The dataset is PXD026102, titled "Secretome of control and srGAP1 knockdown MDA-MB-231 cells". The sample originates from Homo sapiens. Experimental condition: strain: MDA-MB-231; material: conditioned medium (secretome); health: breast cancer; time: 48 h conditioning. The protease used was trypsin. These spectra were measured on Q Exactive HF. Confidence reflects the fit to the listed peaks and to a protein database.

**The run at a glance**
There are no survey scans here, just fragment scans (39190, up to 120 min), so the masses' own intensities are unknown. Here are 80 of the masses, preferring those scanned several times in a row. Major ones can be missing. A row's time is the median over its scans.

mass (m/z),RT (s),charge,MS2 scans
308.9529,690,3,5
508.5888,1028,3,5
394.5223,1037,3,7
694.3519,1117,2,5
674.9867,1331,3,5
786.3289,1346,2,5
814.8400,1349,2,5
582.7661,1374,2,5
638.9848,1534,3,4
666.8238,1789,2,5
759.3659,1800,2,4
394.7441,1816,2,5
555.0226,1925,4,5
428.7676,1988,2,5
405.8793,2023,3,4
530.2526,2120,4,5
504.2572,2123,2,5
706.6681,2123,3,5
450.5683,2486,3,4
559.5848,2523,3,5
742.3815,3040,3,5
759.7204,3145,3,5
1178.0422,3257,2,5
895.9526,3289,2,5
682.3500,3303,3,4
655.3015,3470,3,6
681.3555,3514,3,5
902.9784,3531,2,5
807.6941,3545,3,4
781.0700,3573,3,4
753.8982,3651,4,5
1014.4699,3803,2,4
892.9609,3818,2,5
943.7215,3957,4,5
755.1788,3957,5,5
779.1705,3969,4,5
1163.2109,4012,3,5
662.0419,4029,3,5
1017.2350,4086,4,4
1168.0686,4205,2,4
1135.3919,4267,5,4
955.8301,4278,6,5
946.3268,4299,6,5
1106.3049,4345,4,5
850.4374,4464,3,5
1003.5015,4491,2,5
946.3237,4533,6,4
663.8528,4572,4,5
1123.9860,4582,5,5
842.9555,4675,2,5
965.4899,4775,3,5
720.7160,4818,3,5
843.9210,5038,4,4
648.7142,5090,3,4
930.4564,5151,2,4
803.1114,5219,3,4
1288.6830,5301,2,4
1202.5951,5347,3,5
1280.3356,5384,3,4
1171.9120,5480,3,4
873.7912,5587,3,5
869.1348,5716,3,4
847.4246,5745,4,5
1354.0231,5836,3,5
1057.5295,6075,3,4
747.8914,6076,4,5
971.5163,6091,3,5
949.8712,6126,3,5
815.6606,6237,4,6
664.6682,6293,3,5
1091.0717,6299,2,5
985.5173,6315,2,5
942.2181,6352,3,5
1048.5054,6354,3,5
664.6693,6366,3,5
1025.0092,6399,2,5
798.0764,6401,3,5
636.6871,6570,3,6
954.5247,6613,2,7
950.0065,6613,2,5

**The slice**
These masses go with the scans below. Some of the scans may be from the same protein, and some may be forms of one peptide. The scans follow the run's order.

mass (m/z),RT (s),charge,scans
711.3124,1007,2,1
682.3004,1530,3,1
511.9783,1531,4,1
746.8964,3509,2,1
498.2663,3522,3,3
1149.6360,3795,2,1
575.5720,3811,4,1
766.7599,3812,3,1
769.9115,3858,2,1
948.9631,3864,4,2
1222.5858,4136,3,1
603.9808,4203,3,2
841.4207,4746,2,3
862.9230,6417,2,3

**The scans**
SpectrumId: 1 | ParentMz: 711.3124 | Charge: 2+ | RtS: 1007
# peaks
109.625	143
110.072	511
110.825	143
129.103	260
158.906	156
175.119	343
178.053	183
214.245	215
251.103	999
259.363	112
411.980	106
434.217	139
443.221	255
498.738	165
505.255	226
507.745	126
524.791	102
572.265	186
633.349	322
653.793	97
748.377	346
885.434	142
Explained peaks:
- imm H, 110.072
- y1, 175.119
- a2, 251.103
- y3, 434.217
- y7(2+), 443.221
- y8-H2O(2+), 498.738
- y4, 505.255
- y8(2+), 507.745
- y9(2+), 572.265
- y5, 633.349
- y10(2+), 653.793
- y6, 748.377
- y7, 885.434
Putative peptide: DYEEHDKAC[Carbamidomethyl]VR (99%)
Protein: Macrophage colony-stimulating factor 1 (CSF1, P09603)

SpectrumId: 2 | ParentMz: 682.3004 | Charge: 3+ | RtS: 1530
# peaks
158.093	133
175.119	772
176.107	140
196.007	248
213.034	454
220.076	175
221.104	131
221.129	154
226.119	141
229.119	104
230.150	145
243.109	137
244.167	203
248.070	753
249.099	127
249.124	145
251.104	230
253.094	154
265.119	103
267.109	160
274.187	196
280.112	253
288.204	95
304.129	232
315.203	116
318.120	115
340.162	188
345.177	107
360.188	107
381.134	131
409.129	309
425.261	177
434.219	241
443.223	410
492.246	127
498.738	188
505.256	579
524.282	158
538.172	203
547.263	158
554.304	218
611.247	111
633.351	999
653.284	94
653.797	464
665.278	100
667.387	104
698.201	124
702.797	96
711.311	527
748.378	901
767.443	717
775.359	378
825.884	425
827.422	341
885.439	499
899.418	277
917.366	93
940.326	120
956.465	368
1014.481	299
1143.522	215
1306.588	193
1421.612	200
Compared with scan 1, this peptide measures about 623.27 Da heavier. Recurring here: scan 1's y1, y3, y4, y5, y6, y7, y7(2+) and y10(2+).
Explained peaks:
- y1-NH3, 158.093
- y1, 175.119
- a2, 220.076
- int. FT-CO, 221.129
- int. TK, 230.150
- b2, 248.070
- int. EH-H2O, 249.099
- int. FT, 249.124
- int. HD, 253.094
- int. EH, 267.109
- y2, 274.187
- b5-NH3(2+), 304.129
- int. TKD, 345.177
- y3, 434.219
- y7(2+), 443.223
- int. FTKD, 492.246
- y8-H2O(2+), 498.738
- y4, 505.256
- y5, 633.351
- y10(2+), 653.797
- y11-NH3(2+), 702.797
- y11(2+), 711.311
- y6, 748.378
- y12(2+), 775.359
- y13(2+), 825.884
- y7, 885.439
- y14(2+), 899.418
- y8, 1014.481
- y9, 1143.522
- y10, 1306.588
- y11, 1421.612
Putative peptide: SC[Carbamidomethyl]FTKDYEEHDKAC[Carbamidomethyl]VR (99%)
Protein: Macrophage colony-stimulating factor 1 (CSF1, P09603)

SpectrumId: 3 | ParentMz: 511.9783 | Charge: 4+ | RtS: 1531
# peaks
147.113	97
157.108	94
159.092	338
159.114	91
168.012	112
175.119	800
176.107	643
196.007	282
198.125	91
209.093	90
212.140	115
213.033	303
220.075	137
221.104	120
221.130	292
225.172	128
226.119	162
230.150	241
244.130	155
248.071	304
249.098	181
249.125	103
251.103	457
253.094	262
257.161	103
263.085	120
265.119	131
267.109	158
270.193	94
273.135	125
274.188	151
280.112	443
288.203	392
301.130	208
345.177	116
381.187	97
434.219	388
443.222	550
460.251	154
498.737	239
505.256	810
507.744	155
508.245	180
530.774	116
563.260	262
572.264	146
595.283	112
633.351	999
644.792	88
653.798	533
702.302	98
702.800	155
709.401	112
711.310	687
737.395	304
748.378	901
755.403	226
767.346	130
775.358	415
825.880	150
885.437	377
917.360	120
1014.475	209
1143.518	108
The same neutral mass as scan 2, at another charge and at about the same time. Recurring here: scan 2's y7, y7(2+), y8, y9, y10(2+), y11(2+), y12(2+) and y13(2+).
Explained peaks:
- y1-H2O, 157.108
- y1, 175.119
- int. TK-H2O, 212.140
- a2, 220.075
- int. FT-CO, 221.130
- int. TK, 230.150
- int. KD, 244.130
- b2, 248.071
- int. EH-H2O, 249.098
- int. FT, 249.125
- int. HD, 253.094
- y2-NH3, 257.161
- int. EH, 267.109
- y2, 274.188
- int. TKD, 345.177
- int. HDK, 381.187
- y3, 434.219
- y7(2+), 443.222
- y8-H2O(2+), 498.737
- y4, 505.256
- y8(2+), 507.744
- y8(2+)+i, 508.245
- y9-H2O(2+), 563.260
- y9(2+), 572.264
- y5, 633.351
- y10-H2O(2+), 644.792
- y10(2+), 653.798
- y11-H2O(2+), 702.302
- y11-NH3(2+), 702.800
- y11(2+), 711.310
- y6, 748.378
- y12(2+), 775.358
- y13(2+), 825.880
- y7, 885.437
- y8, 1014.475
- y9, 1143.518
Putative peptide: SC[Carbamidomethyl]FTKDYEEHDKAC[Carbamidomethyl]VR (99%)
Protein: Macrophage colony-stimulating factor 1 (CSF1, P09603)

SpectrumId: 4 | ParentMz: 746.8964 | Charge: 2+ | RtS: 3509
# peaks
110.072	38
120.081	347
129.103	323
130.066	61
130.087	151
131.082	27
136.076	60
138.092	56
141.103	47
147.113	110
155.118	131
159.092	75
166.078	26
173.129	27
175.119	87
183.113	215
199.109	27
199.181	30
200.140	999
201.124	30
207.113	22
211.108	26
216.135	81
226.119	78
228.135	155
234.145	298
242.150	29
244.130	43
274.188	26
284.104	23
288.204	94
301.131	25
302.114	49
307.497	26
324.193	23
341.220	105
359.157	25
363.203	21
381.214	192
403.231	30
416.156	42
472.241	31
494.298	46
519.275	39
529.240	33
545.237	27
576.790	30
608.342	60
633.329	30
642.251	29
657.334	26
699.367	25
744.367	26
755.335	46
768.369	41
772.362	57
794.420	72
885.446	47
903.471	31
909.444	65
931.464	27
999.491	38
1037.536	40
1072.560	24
Explained peaks:
- imm F, 120.081
- y1-H2O, 129.103
- y1-NH3, 130.087
- y1, 147.113
- imm W, 159.092
- a2, 200.140
- b2-NH3, 211.108
- y2-H2O, 216.135
- b2, 228.135
- y2, 234.145
- int. DK, 244.130
- int. WN, 301.131
- int. DW, 302.114
- b3-NH3, 324.193
- b3, 341.220
- int. DKD, 359.157
- y3-H2O, 363.203
- y3, 381.214
- int. DWN, 416.156
- int. LDKD, 472.241
- y4, 494.298
- y8(2+), 519.275
- int. DWNI, 529.240
- int. DKDW, 545.237
- y9(2+), 576.790
- y5, 608.342
- y10(2+), 633.329
- b6, 699.367
- y6, 794.420
- b7, 885.446
- y7, 909.444
- b8, 999.491
- y8, 1037.536
Putative peptide: NLLDKDWNIFSK (99%)
Protein: Macrophage colony-stimulating factor 1 (CSF1, P09603)

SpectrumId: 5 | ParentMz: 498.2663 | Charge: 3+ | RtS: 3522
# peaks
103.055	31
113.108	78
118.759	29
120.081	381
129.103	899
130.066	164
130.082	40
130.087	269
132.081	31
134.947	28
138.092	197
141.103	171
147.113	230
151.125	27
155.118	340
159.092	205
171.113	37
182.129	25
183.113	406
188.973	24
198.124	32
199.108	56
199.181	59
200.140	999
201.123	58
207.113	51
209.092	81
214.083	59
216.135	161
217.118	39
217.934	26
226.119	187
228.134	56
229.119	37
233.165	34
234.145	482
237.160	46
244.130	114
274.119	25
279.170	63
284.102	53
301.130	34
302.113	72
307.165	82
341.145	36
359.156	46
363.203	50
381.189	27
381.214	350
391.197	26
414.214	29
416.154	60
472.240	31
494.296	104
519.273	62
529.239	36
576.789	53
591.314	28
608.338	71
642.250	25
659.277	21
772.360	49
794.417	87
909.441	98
Same neutral mass as scan 4, at another charge and at about the same time. The peaks in common include scan 4's y2, y3, y4, y5, y6, y7, y8(2+) and y9(2+).
Explained peaks:
- imm F, 120.081
- y1-H2O, 129.103
- y1-NH3, 130.087
- y1, 147.113
- imm W, 159.092
- a2, 200.140
- int. LD-CO, 201.123
- y2-H2O, 216.135
- y2-NH3, 217.118
- b2, 228.134
- int. LD, 229.119
- y2, 234.145
- int. DK, 244.130
- int. DW-CO, 274.119
- int. WN, 301.130
- int. DW, 302.113
- int. DKD, 359.156
- y3-H2O, 363.203
- y3, 381.214
- int. WNI, 414.214
- int. DWN, 416.154
- int. LDKD, 472.240
- y4, 494.296
- y8(2+), 519.273
- int. DWNI, 529.239
- y9(2+), 576.789
- y5-NH3, 591.314
- y5, 608.338
- y6, 794.417
- y7, 909.441
Putative peptide: NLLDKDWNIFSK (99%)
Protein: Macrophage colony-stimulating factor 1 (CSF1, P09603)

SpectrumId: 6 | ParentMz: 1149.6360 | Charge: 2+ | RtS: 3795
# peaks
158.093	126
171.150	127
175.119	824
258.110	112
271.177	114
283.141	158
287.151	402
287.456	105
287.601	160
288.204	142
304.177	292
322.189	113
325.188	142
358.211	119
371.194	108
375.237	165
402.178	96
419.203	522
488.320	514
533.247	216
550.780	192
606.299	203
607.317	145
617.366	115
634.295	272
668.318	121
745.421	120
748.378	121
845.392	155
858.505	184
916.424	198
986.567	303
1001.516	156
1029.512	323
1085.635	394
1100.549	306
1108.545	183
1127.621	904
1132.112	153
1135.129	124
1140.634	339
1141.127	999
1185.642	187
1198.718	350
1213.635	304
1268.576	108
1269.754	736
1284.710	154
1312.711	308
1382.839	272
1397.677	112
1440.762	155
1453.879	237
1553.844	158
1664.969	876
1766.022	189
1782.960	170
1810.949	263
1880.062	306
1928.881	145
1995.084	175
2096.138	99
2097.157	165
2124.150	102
Explained peaks:
- y1-NH3, 158.093
- y1, 175.119
- int. QE, 258.110
- y2-NH3, 271.177
- int. PNA, 283.141
- b2-NH3, 287.151
- y2, 288.204
- b2, 304.177
- y3-NH3, 358.211
- int. LQE, 371.194
- y3, 375.237
- b3-NH3, 402.178
- b3, 419.203
- y4, 488.320
- b4, 533.247
- b10(2+), 550.780
- a5, 606.299
- b11(2+), 607.317
- y5, 617.366
- b5, 634.295
- y6, 745.421
- b7, 845.392
- y7, 858.505
- b8, 916.424
- y8, 986.567
- a9, 1001.516
- b9, 1029.512
- y9, 1085.635
- b10, 1100.549
- precursor-H2O(2+), 1140.634
- precursor-NH3(2+), 1141.127
- a11, 1185.642
- y10, 1198.718
- b11, 1213.635
- y11, 1269.754
- a12, 1284.710
- b12, 1312.711
- y12, 1382.839
- b13, 1440.762
- y13, 1453.879
- b14, 1553.844
- y15, 1664.969
- y16, 1766.022
- a16, 1782.960
- b16, 1810.949
- y17, 1880.062
- y18, 1995.084
- b19, 2124.150
Putative peptide: FRDNTPNAIAIVQLQELSLR (99%)
Protein: Macrophage colony-stimulating factor 1 (CSF1, P09603)

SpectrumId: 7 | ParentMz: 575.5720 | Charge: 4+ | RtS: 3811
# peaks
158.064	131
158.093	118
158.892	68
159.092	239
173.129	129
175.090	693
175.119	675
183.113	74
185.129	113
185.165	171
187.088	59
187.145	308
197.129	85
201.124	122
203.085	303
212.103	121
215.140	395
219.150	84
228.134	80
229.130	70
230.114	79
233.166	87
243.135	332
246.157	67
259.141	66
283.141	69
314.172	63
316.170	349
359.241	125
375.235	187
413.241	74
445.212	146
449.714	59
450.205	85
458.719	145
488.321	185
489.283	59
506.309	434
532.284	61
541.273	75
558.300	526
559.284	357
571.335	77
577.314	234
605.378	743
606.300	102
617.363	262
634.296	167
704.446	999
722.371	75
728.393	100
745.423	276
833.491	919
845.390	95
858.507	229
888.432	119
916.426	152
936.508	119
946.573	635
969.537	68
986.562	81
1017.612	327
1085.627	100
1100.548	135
Explained peaks:
- y1-NH3, 158.093
- y1, 175.119
- int. PNA, 283.141
- y3, 375.235
- b8-H2O(2+), 449.714
- b8-NH3(2+), 450.205
- b8(2+), 458.719
- y4, 488.321
- a5, 606.300
- y5, 617.363
- b5, 634.296
- y6-NH3, 728.393
- y6, 745.423
- b7, 845.390
- y7, 858.507
- a8, 888.432
- b8, 916.426
- y8-NH3, 969.537
- y8, 986.562
- y9, 1085.627
- b10, 1100.548
Putative peptide: FRDNTPNAIAIVQLQELSLR isolated at M+1 (99%)
Protein: Macrophage colony-stimulating factor 1 (CSF1, P09603)

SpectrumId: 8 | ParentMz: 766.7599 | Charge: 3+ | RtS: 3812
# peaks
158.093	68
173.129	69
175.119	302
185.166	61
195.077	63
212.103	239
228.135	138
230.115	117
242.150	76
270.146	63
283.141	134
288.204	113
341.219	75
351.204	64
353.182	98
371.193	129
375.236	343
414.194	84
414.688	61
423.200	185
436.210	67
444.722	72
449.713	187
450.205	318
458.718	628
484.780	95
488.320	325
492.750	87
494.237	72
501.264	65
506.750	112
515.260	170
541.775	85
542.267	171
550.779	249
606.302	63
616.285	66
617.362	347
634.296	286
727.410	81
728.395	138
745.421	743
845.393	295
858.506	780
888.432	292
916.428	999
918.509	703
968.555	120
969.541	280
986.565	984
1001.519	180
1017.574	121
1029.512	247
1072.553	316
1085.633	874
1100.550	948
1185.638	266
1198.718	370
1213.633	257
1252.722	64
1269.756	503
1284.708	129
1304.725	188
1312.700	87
The same neutral mass as scan 6, at another charge and at about the same time. Recurring here: that scan's y4, y5, y6, y7, y8, y9, y10 and y11.
Explained peaks:
- y1-NH3, 158.093
- y1, 175.119
- int. PN, 212.103
- int. VQ, 228.135
- int. QL, 242.150
- int. PNA, 283.141
- y2, 288.204
- int. IVQ, 341.219
- int. LQE-H2O, 353.182
- int. LQE, 371.193
- y3, 375.236
- b7-H2O(2+), 414.194
- b7-NH3(2+), 414.688
- b7(2+), 423.200
- b8-H2O(2+), 449.713
- b8-NH3(2+), 450.205
- b8(2+), 458.718
- y8-H2O(2+), 484.780
- y4, 488.320
- b9-NH3(2+), 506.750
- b9(2+), 515.260
- b10-H2O(2+), 541.775
- b10-NH3(2+), 542.267
- b10(2+), 550.779
- a5, 606.302
- b5-H2O, 616.285
- y5, 617.362
- b5, 634.296
- y6-H2O, 727.410
- y6-NH3, 728.395
- y6, 745.421
- b7, 845.393
- y7, 858.506
- a8, 888.432
- b8, 916.428
- y8-H2O, 968.555
- y8-NH3, 969.541
- y8, 986.565
- a9, 1001.519
- b9, 1029.512
- a10, 1072.553
- y9, 1085.633
- b10, 1100.550
- a11, 1185.638
- y10, 1198.718
- b11, 1213.633
- y11-NH3, 1252.722
- y11, 1269.756
- a12, 1284.708
- b12, 1312.700
Putative peptide: FRDNTPNAIAIVQLQELSLR (99%)
Protein: Macrophage colony-stimulating factor 1 (CSF1, P09603)

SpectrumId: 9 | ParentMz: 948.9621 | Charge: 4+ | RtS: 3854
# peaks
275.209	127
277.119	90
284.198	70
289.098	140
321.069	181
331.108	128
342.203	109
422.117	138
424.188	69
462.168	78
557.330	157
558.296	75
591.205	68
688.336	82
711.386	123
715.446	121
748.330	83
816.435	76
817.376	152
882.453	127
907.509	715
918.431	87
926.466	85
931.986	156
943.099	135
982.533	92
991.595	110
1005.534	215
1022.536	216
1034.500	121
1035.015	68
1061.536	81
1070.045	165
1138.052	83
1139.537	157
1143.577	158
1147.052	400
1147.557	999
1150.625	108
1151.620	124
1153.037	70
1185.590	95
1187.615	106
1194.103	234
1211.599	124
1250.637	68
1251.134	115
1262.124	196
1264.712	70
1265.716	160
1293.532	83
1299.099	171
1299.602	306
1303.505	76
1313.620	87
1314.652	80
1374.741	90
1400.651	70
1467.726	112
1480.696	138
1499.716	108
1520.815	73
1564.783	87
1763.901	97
Explained peaks:
- y2, 275.209
- b3, 342.203
- int. FEF, 424.188
- int. DSQM, 462.168
- b6, 688.336
- y5, 711.386
- y13-NH3(2+), 816.435
- b7, 817.376
- y14(2+), 882.453
- y7, 907.509
- b8, 918.431
- y15(2+), 931.986
- y16(2+), 1005.534
- y8, 1022.536
- y17-NH3(2+), 1061.536
- y17(2+), 1070.045
- y18(2+), 1143.577
- y9, 1150.625
- y9+i, 1151.620
- y19-NH3(2+), 1185.590
- y19(2+), 1194.103
- y20(2+), 1250.637
- y20(2+)+i, 1251.134
- b11, 1293.532
- y11-NH3, 1374.741
- y12, 1520.815
- y14, 1763.901
Putative peptide: LIDSQMETSC[Carbamidomethyl]QITFEFVDQEQLKDPVC[Carbamidomethyl]YLKK (99%)
Protein: Macrophage colony-stimulating factor 1 (CSF1, P09603)

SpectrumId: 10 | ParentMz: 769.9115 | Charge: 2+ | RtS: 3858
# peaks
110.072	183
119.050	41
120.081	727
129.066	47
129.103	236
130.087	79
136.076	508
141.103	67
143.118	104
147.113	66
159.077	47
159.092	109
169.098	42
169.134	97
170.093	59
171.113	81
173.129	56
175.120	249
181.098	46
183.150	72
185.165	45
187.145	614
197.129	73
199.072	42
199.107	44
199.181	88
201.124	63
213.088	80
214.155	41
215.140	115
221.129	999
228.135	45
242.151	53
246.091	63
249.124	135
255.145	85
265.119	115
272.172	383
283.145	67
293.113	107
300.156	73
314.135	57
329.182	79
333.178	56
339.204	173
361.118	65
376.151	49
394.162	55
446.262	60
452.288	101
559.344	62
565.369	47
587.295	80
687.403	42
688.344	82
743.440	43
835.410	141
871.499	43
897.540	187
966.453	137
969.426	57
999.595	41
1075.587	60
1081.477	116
Explained peaks:
- imm F, 120.081
- y1-H2O, 129.103
- y1-NH3, 130.087
- imm Y, 136.076
- y1, 147.113
- a2, 221.129
- b2, 249.124
- y2, 333.178
- int. PLQ, 339.204
- int. YET-H2O, 376.151
- int. YET, 394.162
- y3, 446.262
- int. PLQL, 452.288
- y4, 559.344
- int. PLQLL, 565.369
- y5, 687.403
- y7, 897.540
Putative peptide: TFYETPLQLLE[Carbamidomethyl]K (75%)
Protein: Macrophage colony-stimulating factor 1 (CSF1, P09603), if the peptide is right

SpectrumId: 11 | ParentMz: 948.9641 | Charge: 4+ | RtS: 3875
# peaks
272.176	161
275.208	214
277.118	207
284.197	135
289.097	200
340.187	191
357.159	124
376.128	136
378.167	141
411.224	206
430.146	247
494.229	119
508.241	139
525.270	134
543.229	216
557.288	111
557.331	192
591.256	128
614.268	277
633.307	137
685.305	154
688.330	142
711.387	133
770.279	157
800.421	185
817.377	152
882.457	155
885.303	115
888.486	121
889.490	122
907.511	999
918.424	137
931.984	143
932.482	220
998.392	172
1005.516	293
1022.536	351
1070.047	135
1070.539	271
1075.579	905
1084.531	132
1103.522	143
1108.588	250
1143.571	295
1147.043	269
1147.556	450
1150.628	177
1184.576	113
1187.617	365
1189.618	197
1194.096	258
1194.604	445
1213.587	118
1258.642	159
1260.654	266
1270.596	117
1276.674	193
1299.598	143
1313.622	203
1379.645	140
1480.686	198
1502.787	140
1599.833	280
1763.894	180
The same precursor as scan 9 and at about the same time. The peaks in common include scan 9's y9, y14, y14(2+), y15(2+), y16(2+), y17(2+), y18(2+) and y19(2+).
Explained peaks:
- y2, 275.208
- int. PVC[Carbamidomethyl], 357.159
- int. SC[Carbamidomethyl]Q, 376.128
- int. TFE, 378.167
- b4-H2O, 411.224
- b5, 557.288
- int. PVC[Carbamidomethyl]YL, 633.307
- b6, 688.330
- y5, 711.387
- b7, 817.377
- y14(2+), 882.457
- y7, 907.511
- b8, 918.424
- y15(2+), 931.984
- y15(2+)+i, 932.482
- y16(2+), 1005.516
- y8, 1022.536
- y17(2+), 1070.047
- y18(2+), 1143.571
- y9, 1150.628
- y19(2+), 1194.096
- y19(2+)+i, 1194.604
- y12-H2O, 1502.787
- y14, 1763.894
Putative peptide: LIDSQMETSC[Carbamidomethyl]QITFEFVDQEQLKDPVC[Carbamidomethyl]YLKK (99%)
Protein: Macrophage colony-stimulating factor 1 (CSF1, P09603)

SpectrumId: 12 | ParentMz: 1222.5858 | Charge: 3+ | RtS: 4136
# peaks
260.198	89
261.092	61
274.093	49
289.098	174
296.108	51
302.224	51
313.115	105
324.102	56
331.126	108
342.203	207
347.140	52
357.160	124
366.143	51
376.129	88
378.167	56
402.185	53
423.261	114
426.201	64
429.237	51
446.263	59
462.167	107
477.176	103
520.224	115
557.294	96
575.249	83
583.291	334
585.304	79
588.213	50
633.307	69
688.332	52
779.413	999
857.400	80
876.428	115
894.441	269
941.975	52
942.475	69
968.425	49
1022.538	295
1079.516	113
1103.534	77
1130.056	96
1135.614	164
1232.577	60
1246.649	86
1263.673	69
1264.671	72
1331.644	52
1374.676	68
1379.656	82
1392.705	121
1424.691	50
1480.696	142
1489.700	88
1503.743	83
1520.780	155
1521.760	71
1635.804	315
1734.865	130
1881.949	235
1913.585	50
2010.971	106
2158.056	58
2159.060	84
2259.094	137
Explained peaks:
- y2, 260.198
- int. ME, 261.092
- int. C[Carbamidomethyl]Q, 289.098
- int. C[Carbamidomethyl]Y-CO, 296.108
- int. DSQ-H2O, 313.115
- int. C[Carbamidomethyl]Y, 324.102
- int. DSQ, 331.126
- b3, 342.203
- int. SQM, 347.140
- int. PVC[Carbamidomethyl], 357.160
- int. SC[Carbamidomethyl]Q, 376.129
- int. TFE, 378.167
- y3, 423.261
- b4, 429.237
- int. DSQM, 462.167
- int. TSC[Carbamidomethyl]Q, 477.176
- int. PVC[Carbamidomethyl]Y, 520.224
- b5, 557.294
- y4, 583.291
- int. PVC[Carbamidomethyl]YL, 633.307
- b6, 688.332
- y6, 779.413
- y7-H2O, 876.428
- y7, 894.441
- y8, 1022.538
- y17(2+), 1079.516
- y18(2+), 1130.056
- y9, 1135.614
- y10-NH3, 1246.649
- y10, 1263.673
- y10+i, 1264.671
- y11, 1392.705
- y23(2+), 1424.691
- y24-NH3(2+), 1480.696
- y12-NH3, 1503.743
- y12, 1520.780
- y13, 1635.804
- y14, 1734.865
- y15, 1881.949
- y16, 2010.971
- y17, 2158.056
- y17+i, 2159.060
- y18, 2259.094
Putative peptide: LIDSQMETSC[Carbamidomethyl]QITFEFVDQEQLKDPVC[Carbamidomethyl]YLK isolated at M+1 (98%)
Protein: Macrophage colony-stimulating factor 1 (CSF1, P09603)

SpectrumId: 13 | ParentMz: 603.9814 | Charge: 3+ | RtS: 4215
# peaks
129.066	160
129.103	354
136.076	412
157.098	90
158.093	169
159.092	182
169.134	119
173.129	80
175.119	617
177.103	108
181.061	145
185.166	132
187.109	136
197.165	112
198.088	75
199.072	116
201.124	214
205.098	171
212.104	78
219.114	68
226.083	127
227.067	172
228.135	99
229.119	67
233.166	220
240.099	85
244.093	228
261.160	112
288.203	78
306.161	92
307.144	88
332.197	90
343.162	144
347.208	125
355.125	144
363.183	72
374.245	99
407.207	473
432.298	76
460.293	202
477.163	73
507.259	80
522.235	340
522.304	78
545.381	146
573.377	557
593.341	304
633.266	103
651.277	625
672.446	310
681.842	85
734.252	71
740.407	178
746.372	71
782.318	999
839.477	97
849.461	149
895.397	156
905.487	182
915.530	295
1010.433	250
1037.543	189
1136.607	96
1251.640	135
Explained peaks:
- y1-NH3, 158.093
- y1, 175.119
- int. DI-CO, 201.124
- int. AF, 219.114
- int. VQ, 228.135
- int. DI, 229.119
- int. FL-CO, 233.166
- int. QD, 244.093
- int. FL, 261.160
- y2, 306.161
- int. AFL, 332.197
- int. VQD, 343.162
- b3, 347.208
- int. FLL, 374.245
- y3, 407.207
- a4, 432.298
- b4, 460.293
- int. MEDT, 477.163
- y4, 522.235
- a5, 545.381
- b5, 573.377
- y5-H2O, 633.266
- y5, 651.277
- b6, 672.446
- y6, 782.318
- y7, 895.397
- b8, 915.530
- y8, 1010.433
Putative peptide: KAFLLVQDIMEDTMR (99%)
Protein: Macrophage colony-stimulating factor 1 (CSF1, P09603)

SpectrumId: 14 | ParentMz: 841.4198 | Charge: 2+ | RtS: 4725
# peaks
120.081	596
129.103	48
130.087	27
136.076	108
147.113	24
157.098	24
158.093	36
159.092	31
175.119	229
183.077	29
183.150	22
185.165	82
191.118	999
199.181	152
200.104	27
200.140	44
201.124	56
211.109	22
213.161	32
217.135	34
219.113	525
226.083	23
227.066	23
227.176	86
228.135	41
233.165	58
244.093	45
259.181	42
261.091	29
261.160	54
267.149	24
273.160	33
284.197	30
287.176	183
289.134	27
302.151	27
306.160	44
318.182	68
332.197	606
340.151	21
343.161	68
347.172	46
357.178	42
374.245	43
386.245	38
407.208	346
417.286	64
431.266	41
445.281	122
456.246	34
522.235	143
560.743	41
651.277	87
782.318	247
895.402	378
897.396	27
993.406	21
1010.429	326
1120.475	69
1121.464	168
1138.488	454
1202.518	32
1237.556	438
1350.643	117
Compared with scan 13, the neutral mass is about 128.10 Da lighter. The peaks in common include scan 13's y1, y2, y3, y4, y5, y6, y7 and y8. Moved by the same mass: scan 13's b3 to 219.113 (b2 here), b4 to 332.197 (b3 here), b5 to 445.281 (b4 here).
Explained peaks:
- imm F, 120.081
- y1-NH3, 158.093
- y1, 175.119
- int. LV-CO, 185.165
- a2, 191.118
- int. LL-CO, 199.181
- int. VQ-CO, 200.140
- int. LV, 213.161
- b2, 219.113
- int. LL, 227.176
- int. VQ, 228.135
- int. FL-CO, 233.165
- int. QD, 244.093
- int. ME, 261.091
- int. FL, 261.160
- y2-NH3, 289.134
- y2, 306.160
- b3, 332.197
- int. VQD, 343.161
- int. QDI, 357.178
- int. FLL, 374.245
- y3, 407.208
- a4, 417.286
- b4, 445.281
- int. LVQD, 456.246
- y4, 522.235
- y9-H2O(2+), 560.743
- y5, 651.277
- y6, 782.318
- y7, 895.402
- y8-NH3, 993.406
- y8, 1010.429
- y9-H2O, 1120.475
- y9-NH3, 1121.464
- y9, 1138.488
- y10, 1237.556
- y11, 1350.643
Putative peptide: AFLLVQDIMEDTMR (99%)
Protein: Macrophage colony-stimulating factor 1 (CSF1, P09603)

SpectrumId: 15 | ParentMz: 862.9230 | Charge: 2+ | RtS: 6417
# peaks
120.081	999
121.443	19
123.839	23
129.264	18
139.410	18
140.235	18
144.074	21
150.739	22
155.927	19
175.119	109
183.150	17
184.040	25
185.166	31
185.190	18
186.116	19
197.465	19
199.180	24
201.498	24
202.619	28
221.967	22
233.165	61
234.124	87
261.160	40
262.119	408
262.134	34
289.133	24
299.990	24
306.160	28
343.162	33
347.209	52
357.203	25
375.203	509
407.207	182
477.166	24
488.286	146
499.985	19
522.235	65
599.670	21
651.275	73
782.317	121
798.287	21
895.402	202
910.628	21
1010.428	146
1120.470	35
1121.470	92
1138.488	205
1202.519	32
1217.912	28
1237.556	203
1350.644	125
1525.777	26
Relative to scan 14, the neutral mass is about 43.01 Da heavier. Shared peaks include that scan's y4, y5, y6, y7, y8, y9, y10 and y11. Shifted by that mass: that scan's b2 to 262.119, b3 to 375.203, b4 to 488.286.
Explained peaks:
- imm F, 120.081
- y1, 175.119
- int. FL-CO, 233.165
- a2, 234.124
- int. FL, 261.160
- b2, 262.119
- y2-NH3, 289.133
- y2, 306.160
- int. VQD, 343.162
- a3, 347.209
- b3, 375.203
- y3, 407.207
- int. MEDT, 477.166
- b4, 488.286
- y4, 522.235
- y5, 651.275
- y6, 782.317
- y7, 895.402
- y8, 1010.428
- y9-H2O, 1120.470
- y9-NH3, 1121.470
- y9, 1138.488
- y10, 1237.556
- y11, 1350.644
Putative peptide: [Carbamyl]-AFLLVQDIMEDTMR (90%)
Protein: Macrophage colony-stimulating factor 1 (CSF1, P09603)

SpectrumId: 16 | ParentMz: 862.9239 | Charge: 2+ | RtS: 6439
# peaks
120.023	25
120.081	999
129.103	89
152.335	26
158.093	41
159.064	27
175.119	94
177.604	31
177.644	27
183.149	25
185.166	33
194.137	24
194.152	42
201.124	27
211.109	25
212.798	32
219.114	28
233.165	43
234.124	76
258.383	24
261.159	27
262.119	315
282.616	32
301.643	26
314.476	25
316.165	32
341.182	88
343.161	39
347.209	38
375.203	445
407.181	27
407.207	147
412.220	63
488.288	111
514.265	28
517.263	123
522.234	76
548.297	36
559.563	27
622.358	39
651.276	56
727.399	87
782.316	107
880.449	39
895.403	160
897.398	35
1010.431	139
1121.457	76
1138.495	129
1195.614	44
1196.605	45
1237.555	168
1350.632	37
Same precursor as scan 15 and at about the same time. Recurring here: that scan's y4, y5, y6, y7, y8, y9, y10 and y11.
Explained peaks:
- imm F, 120.081
- y1-NH3, 158.093
- y1, 175.119
- int. FL-CO, 233.165
- a2, 234.124
- int. FL, 261.159
- b2, 262.119
- int. VQD, 343.161
- a3, 347.209
- b3, 375.203
- y3, 407.207
- b4, 488.288
- y4, 522.234
- y5, 651.276
- y6, 782.316
- y7, 895.403
- y8, 1010.431
- y9-NH3, 1121.457
- y9, 1138.495
- y10, 1237.555
- y11, 1350.632
Putative peptide: [Carbamyl]-AFLLVQDIMEDTMR (85%)
Protein: Macrophage colony-stimulating factor 1 (CSF1, P09603)

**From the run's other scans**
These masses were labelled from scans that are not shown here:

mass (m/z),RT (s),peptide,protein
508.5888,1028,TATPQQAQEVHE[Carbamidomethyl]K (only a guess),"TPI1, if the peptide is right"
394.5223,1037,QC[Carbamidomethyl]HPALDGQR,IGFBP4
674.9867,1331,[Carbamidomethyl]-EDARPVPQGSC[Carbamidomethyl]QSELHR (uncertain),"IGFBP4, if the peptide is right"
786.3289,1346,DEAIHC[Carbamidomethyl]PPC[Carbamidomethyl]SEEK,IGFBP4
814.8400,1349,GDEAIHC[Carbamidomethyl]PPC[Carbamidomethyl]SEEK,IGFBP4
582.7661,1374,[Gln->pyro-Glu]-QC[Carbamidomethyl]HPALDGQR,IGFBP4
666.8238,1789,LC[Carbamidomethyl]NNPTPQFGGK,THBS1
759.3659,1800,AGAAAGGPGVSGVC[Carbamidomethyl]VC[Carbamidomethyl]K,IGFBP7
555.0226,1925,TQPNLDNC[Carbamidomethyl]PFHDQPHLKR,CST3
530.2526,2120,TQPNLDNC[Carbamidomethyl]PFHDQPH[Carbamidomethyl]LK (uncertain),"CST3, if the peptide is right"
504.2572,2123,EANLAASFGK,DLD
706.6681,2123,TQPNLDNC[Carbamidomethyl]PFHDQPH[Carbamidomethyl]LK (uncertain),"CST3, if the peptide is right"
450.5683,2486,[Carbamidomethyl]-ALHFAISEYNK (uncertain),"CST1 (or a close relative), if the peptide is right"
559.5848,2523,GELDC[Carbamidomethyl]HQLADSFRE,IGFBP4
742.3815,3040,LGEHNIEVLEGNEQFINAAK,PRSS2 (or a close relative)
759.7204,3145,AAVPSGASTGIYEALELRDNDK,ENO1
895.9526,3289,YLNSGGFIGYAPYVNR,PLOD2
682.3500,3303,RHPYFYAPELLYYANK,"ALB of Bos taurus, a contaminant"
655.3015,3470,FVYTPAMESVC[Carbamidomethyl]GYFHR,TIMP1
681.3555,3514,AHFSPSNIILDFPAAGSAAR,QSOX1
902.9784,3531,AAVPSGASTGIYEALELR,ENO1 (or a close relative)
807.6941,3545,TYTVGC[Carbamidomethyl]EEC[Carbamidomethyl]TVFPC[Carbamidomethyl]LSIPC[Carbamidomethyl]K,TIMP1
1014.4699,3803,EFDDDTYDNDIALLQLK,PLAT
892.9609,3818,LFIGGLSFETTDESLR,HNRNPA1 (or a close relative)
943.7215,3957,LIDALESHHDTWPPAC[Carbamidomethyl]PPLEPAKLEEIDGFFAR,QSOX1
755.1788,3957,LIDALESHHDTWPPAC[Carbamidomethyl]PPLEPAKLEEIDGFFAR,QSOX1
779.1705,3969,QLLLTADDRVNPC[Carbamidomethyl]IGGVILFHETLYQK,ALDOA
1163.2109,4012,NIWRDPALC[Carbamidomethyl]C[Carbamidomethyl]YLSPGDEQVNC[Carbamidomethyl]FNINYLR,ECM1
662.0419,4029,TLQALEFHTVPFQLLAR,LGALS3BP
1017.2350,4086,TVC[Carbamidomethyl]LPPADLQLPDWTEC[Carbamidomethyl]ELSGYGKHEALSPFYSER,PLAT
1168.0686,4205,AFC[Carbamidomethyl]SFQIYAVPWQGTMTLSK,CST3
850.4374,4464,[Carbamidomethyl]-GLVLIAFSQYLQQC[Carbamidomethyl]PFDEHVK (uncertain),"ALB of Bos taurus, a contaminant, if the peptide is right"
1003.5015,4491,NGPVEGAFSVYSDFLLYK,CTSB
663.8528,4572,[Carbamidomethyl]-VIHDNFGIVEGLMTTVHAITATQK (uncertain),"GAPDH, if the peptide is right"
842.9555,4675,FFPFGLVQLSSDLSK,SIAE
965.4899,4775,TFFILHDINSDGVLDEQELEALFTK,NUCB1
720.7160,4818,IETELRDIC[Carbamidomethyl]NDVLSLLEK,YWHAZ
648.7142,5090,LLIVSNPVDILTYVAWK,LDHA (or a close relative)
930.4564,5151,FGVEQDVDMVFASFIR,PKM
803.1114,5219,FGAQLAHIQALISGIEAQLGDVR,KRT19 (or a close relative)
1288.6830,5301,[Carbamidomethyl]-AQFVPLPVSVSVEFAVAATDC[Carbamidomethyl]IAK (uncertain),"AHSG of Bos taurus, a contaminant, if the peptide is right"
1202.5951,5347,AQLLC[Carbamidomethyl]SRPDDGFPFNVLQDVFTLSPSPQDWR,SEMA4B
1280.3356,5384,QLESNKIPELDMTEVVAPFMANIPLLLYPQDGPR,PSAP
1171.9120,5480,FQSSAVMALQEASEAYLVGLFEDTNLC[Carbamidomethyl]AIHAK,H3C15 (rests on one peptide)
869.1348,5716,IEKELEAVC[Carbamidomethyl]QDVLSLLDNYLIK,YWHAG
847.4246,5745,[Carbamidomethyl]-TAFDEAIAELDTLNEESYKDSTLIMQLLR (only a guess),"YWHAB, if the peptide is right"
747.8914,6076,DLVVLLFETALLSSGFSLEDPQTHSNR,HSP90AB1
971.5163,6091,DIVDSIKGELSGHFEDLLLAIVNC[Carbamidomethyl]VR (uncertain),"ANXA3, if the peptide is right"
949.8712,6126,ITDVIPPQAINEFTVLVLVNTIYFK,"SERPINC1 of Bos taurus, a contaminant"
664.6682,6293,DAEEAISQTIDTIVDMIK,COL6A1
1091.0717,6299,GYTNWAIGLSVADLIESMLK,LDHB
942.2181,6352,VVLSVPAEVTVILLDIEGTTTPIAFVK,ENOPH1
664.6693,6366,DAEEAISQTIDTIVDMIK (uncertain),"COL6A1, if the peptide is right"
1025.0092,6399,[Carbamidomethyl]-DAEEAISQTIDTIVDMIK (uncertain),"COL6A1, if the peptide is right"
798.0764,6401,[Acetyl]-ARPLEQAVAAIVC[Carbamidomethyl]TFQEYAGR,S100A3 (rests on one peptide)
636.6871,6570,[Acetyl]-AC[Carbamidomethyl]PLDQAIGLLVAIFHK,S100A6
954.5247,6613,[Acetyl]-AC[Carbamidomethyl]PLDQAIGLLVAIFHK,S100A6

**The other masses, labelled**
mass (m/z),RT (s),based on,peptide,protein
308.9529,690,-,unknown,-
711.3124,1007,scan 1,DYEEHDKAC[Carbamidomethyl]VR,CSF1
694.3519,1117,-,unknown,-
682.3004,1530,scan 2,SC[Carbamidomethyl]FTKDYEEHDKAC[Carbamidomethyl]VR,CSF1
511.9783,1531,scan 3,SC[Carbamidomethyl]FTKDYEEHDKAC[Carbamidomethyl]VR,CSF1
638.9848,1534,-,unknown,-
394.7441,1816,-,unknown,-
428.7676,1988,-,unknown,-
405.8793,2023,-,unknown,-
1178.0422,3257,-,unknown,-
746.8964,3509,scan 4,NLLDKDWNIFSK,CSF1
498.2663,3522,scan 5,NLLDKDWNIFSK,CSF1
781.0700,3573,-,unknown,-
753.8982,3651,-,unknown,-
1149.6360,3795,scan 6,FRDNTPNAIAIVQLQELSLR,CSF1
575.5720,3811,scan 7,FRDNTPNAIAIVQLQELSLR isolated at M+1,CSF1
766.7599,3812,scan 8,FRDNTPNAIAIVQLQELSLR,CSF1
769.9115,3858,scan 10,TFYETPLQLLE[Carbamidomethyl]K (uncertain),"CSF1, if the peptide is right"
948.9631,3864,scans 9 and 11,LIDSQMETSC[Carbamidomethyl]QITFEFVDQEQLKDPVC[Carbamidomethyl]YLKK,CSF1
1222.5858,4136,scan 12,LIDSQMETSC[Carbamidomethyl]QITFEFVDQEQLKDPVC[Carbamidomethyl]YLK isolated at M+1,CSF1
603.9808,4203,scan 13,KAFLLVQDIMEDTMR,CSF1
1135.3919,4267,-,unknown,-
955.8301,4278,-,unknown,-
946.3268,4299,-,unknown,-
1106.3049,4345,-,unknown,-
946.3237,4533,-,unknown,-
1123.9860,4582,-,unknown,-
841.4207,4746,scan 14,AFLLVQDIMEDTMR,CSF1
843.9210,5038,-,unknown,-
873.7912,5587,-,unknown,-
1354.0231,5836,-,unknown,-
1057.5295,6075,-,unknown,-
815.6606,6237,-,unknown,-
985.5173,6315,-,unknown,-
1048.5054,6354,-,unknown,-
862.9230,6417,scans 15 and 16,[Carbamyl]-AFLLVQDIMEDTMR,CSF1
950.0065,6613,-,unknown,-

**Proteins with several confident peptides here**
- Scans 1, 2, 3, 4, 5, 6, 7, 8, 9, 11, 12, 13, 14, 15 and 16: 8 peptides of Macrophage colony-stimulating factor 1 (CSF1, P09603). These scans cover residues 54-118, 121-136 and 158-169 of its 554 residues. Scan 10 may belong here too.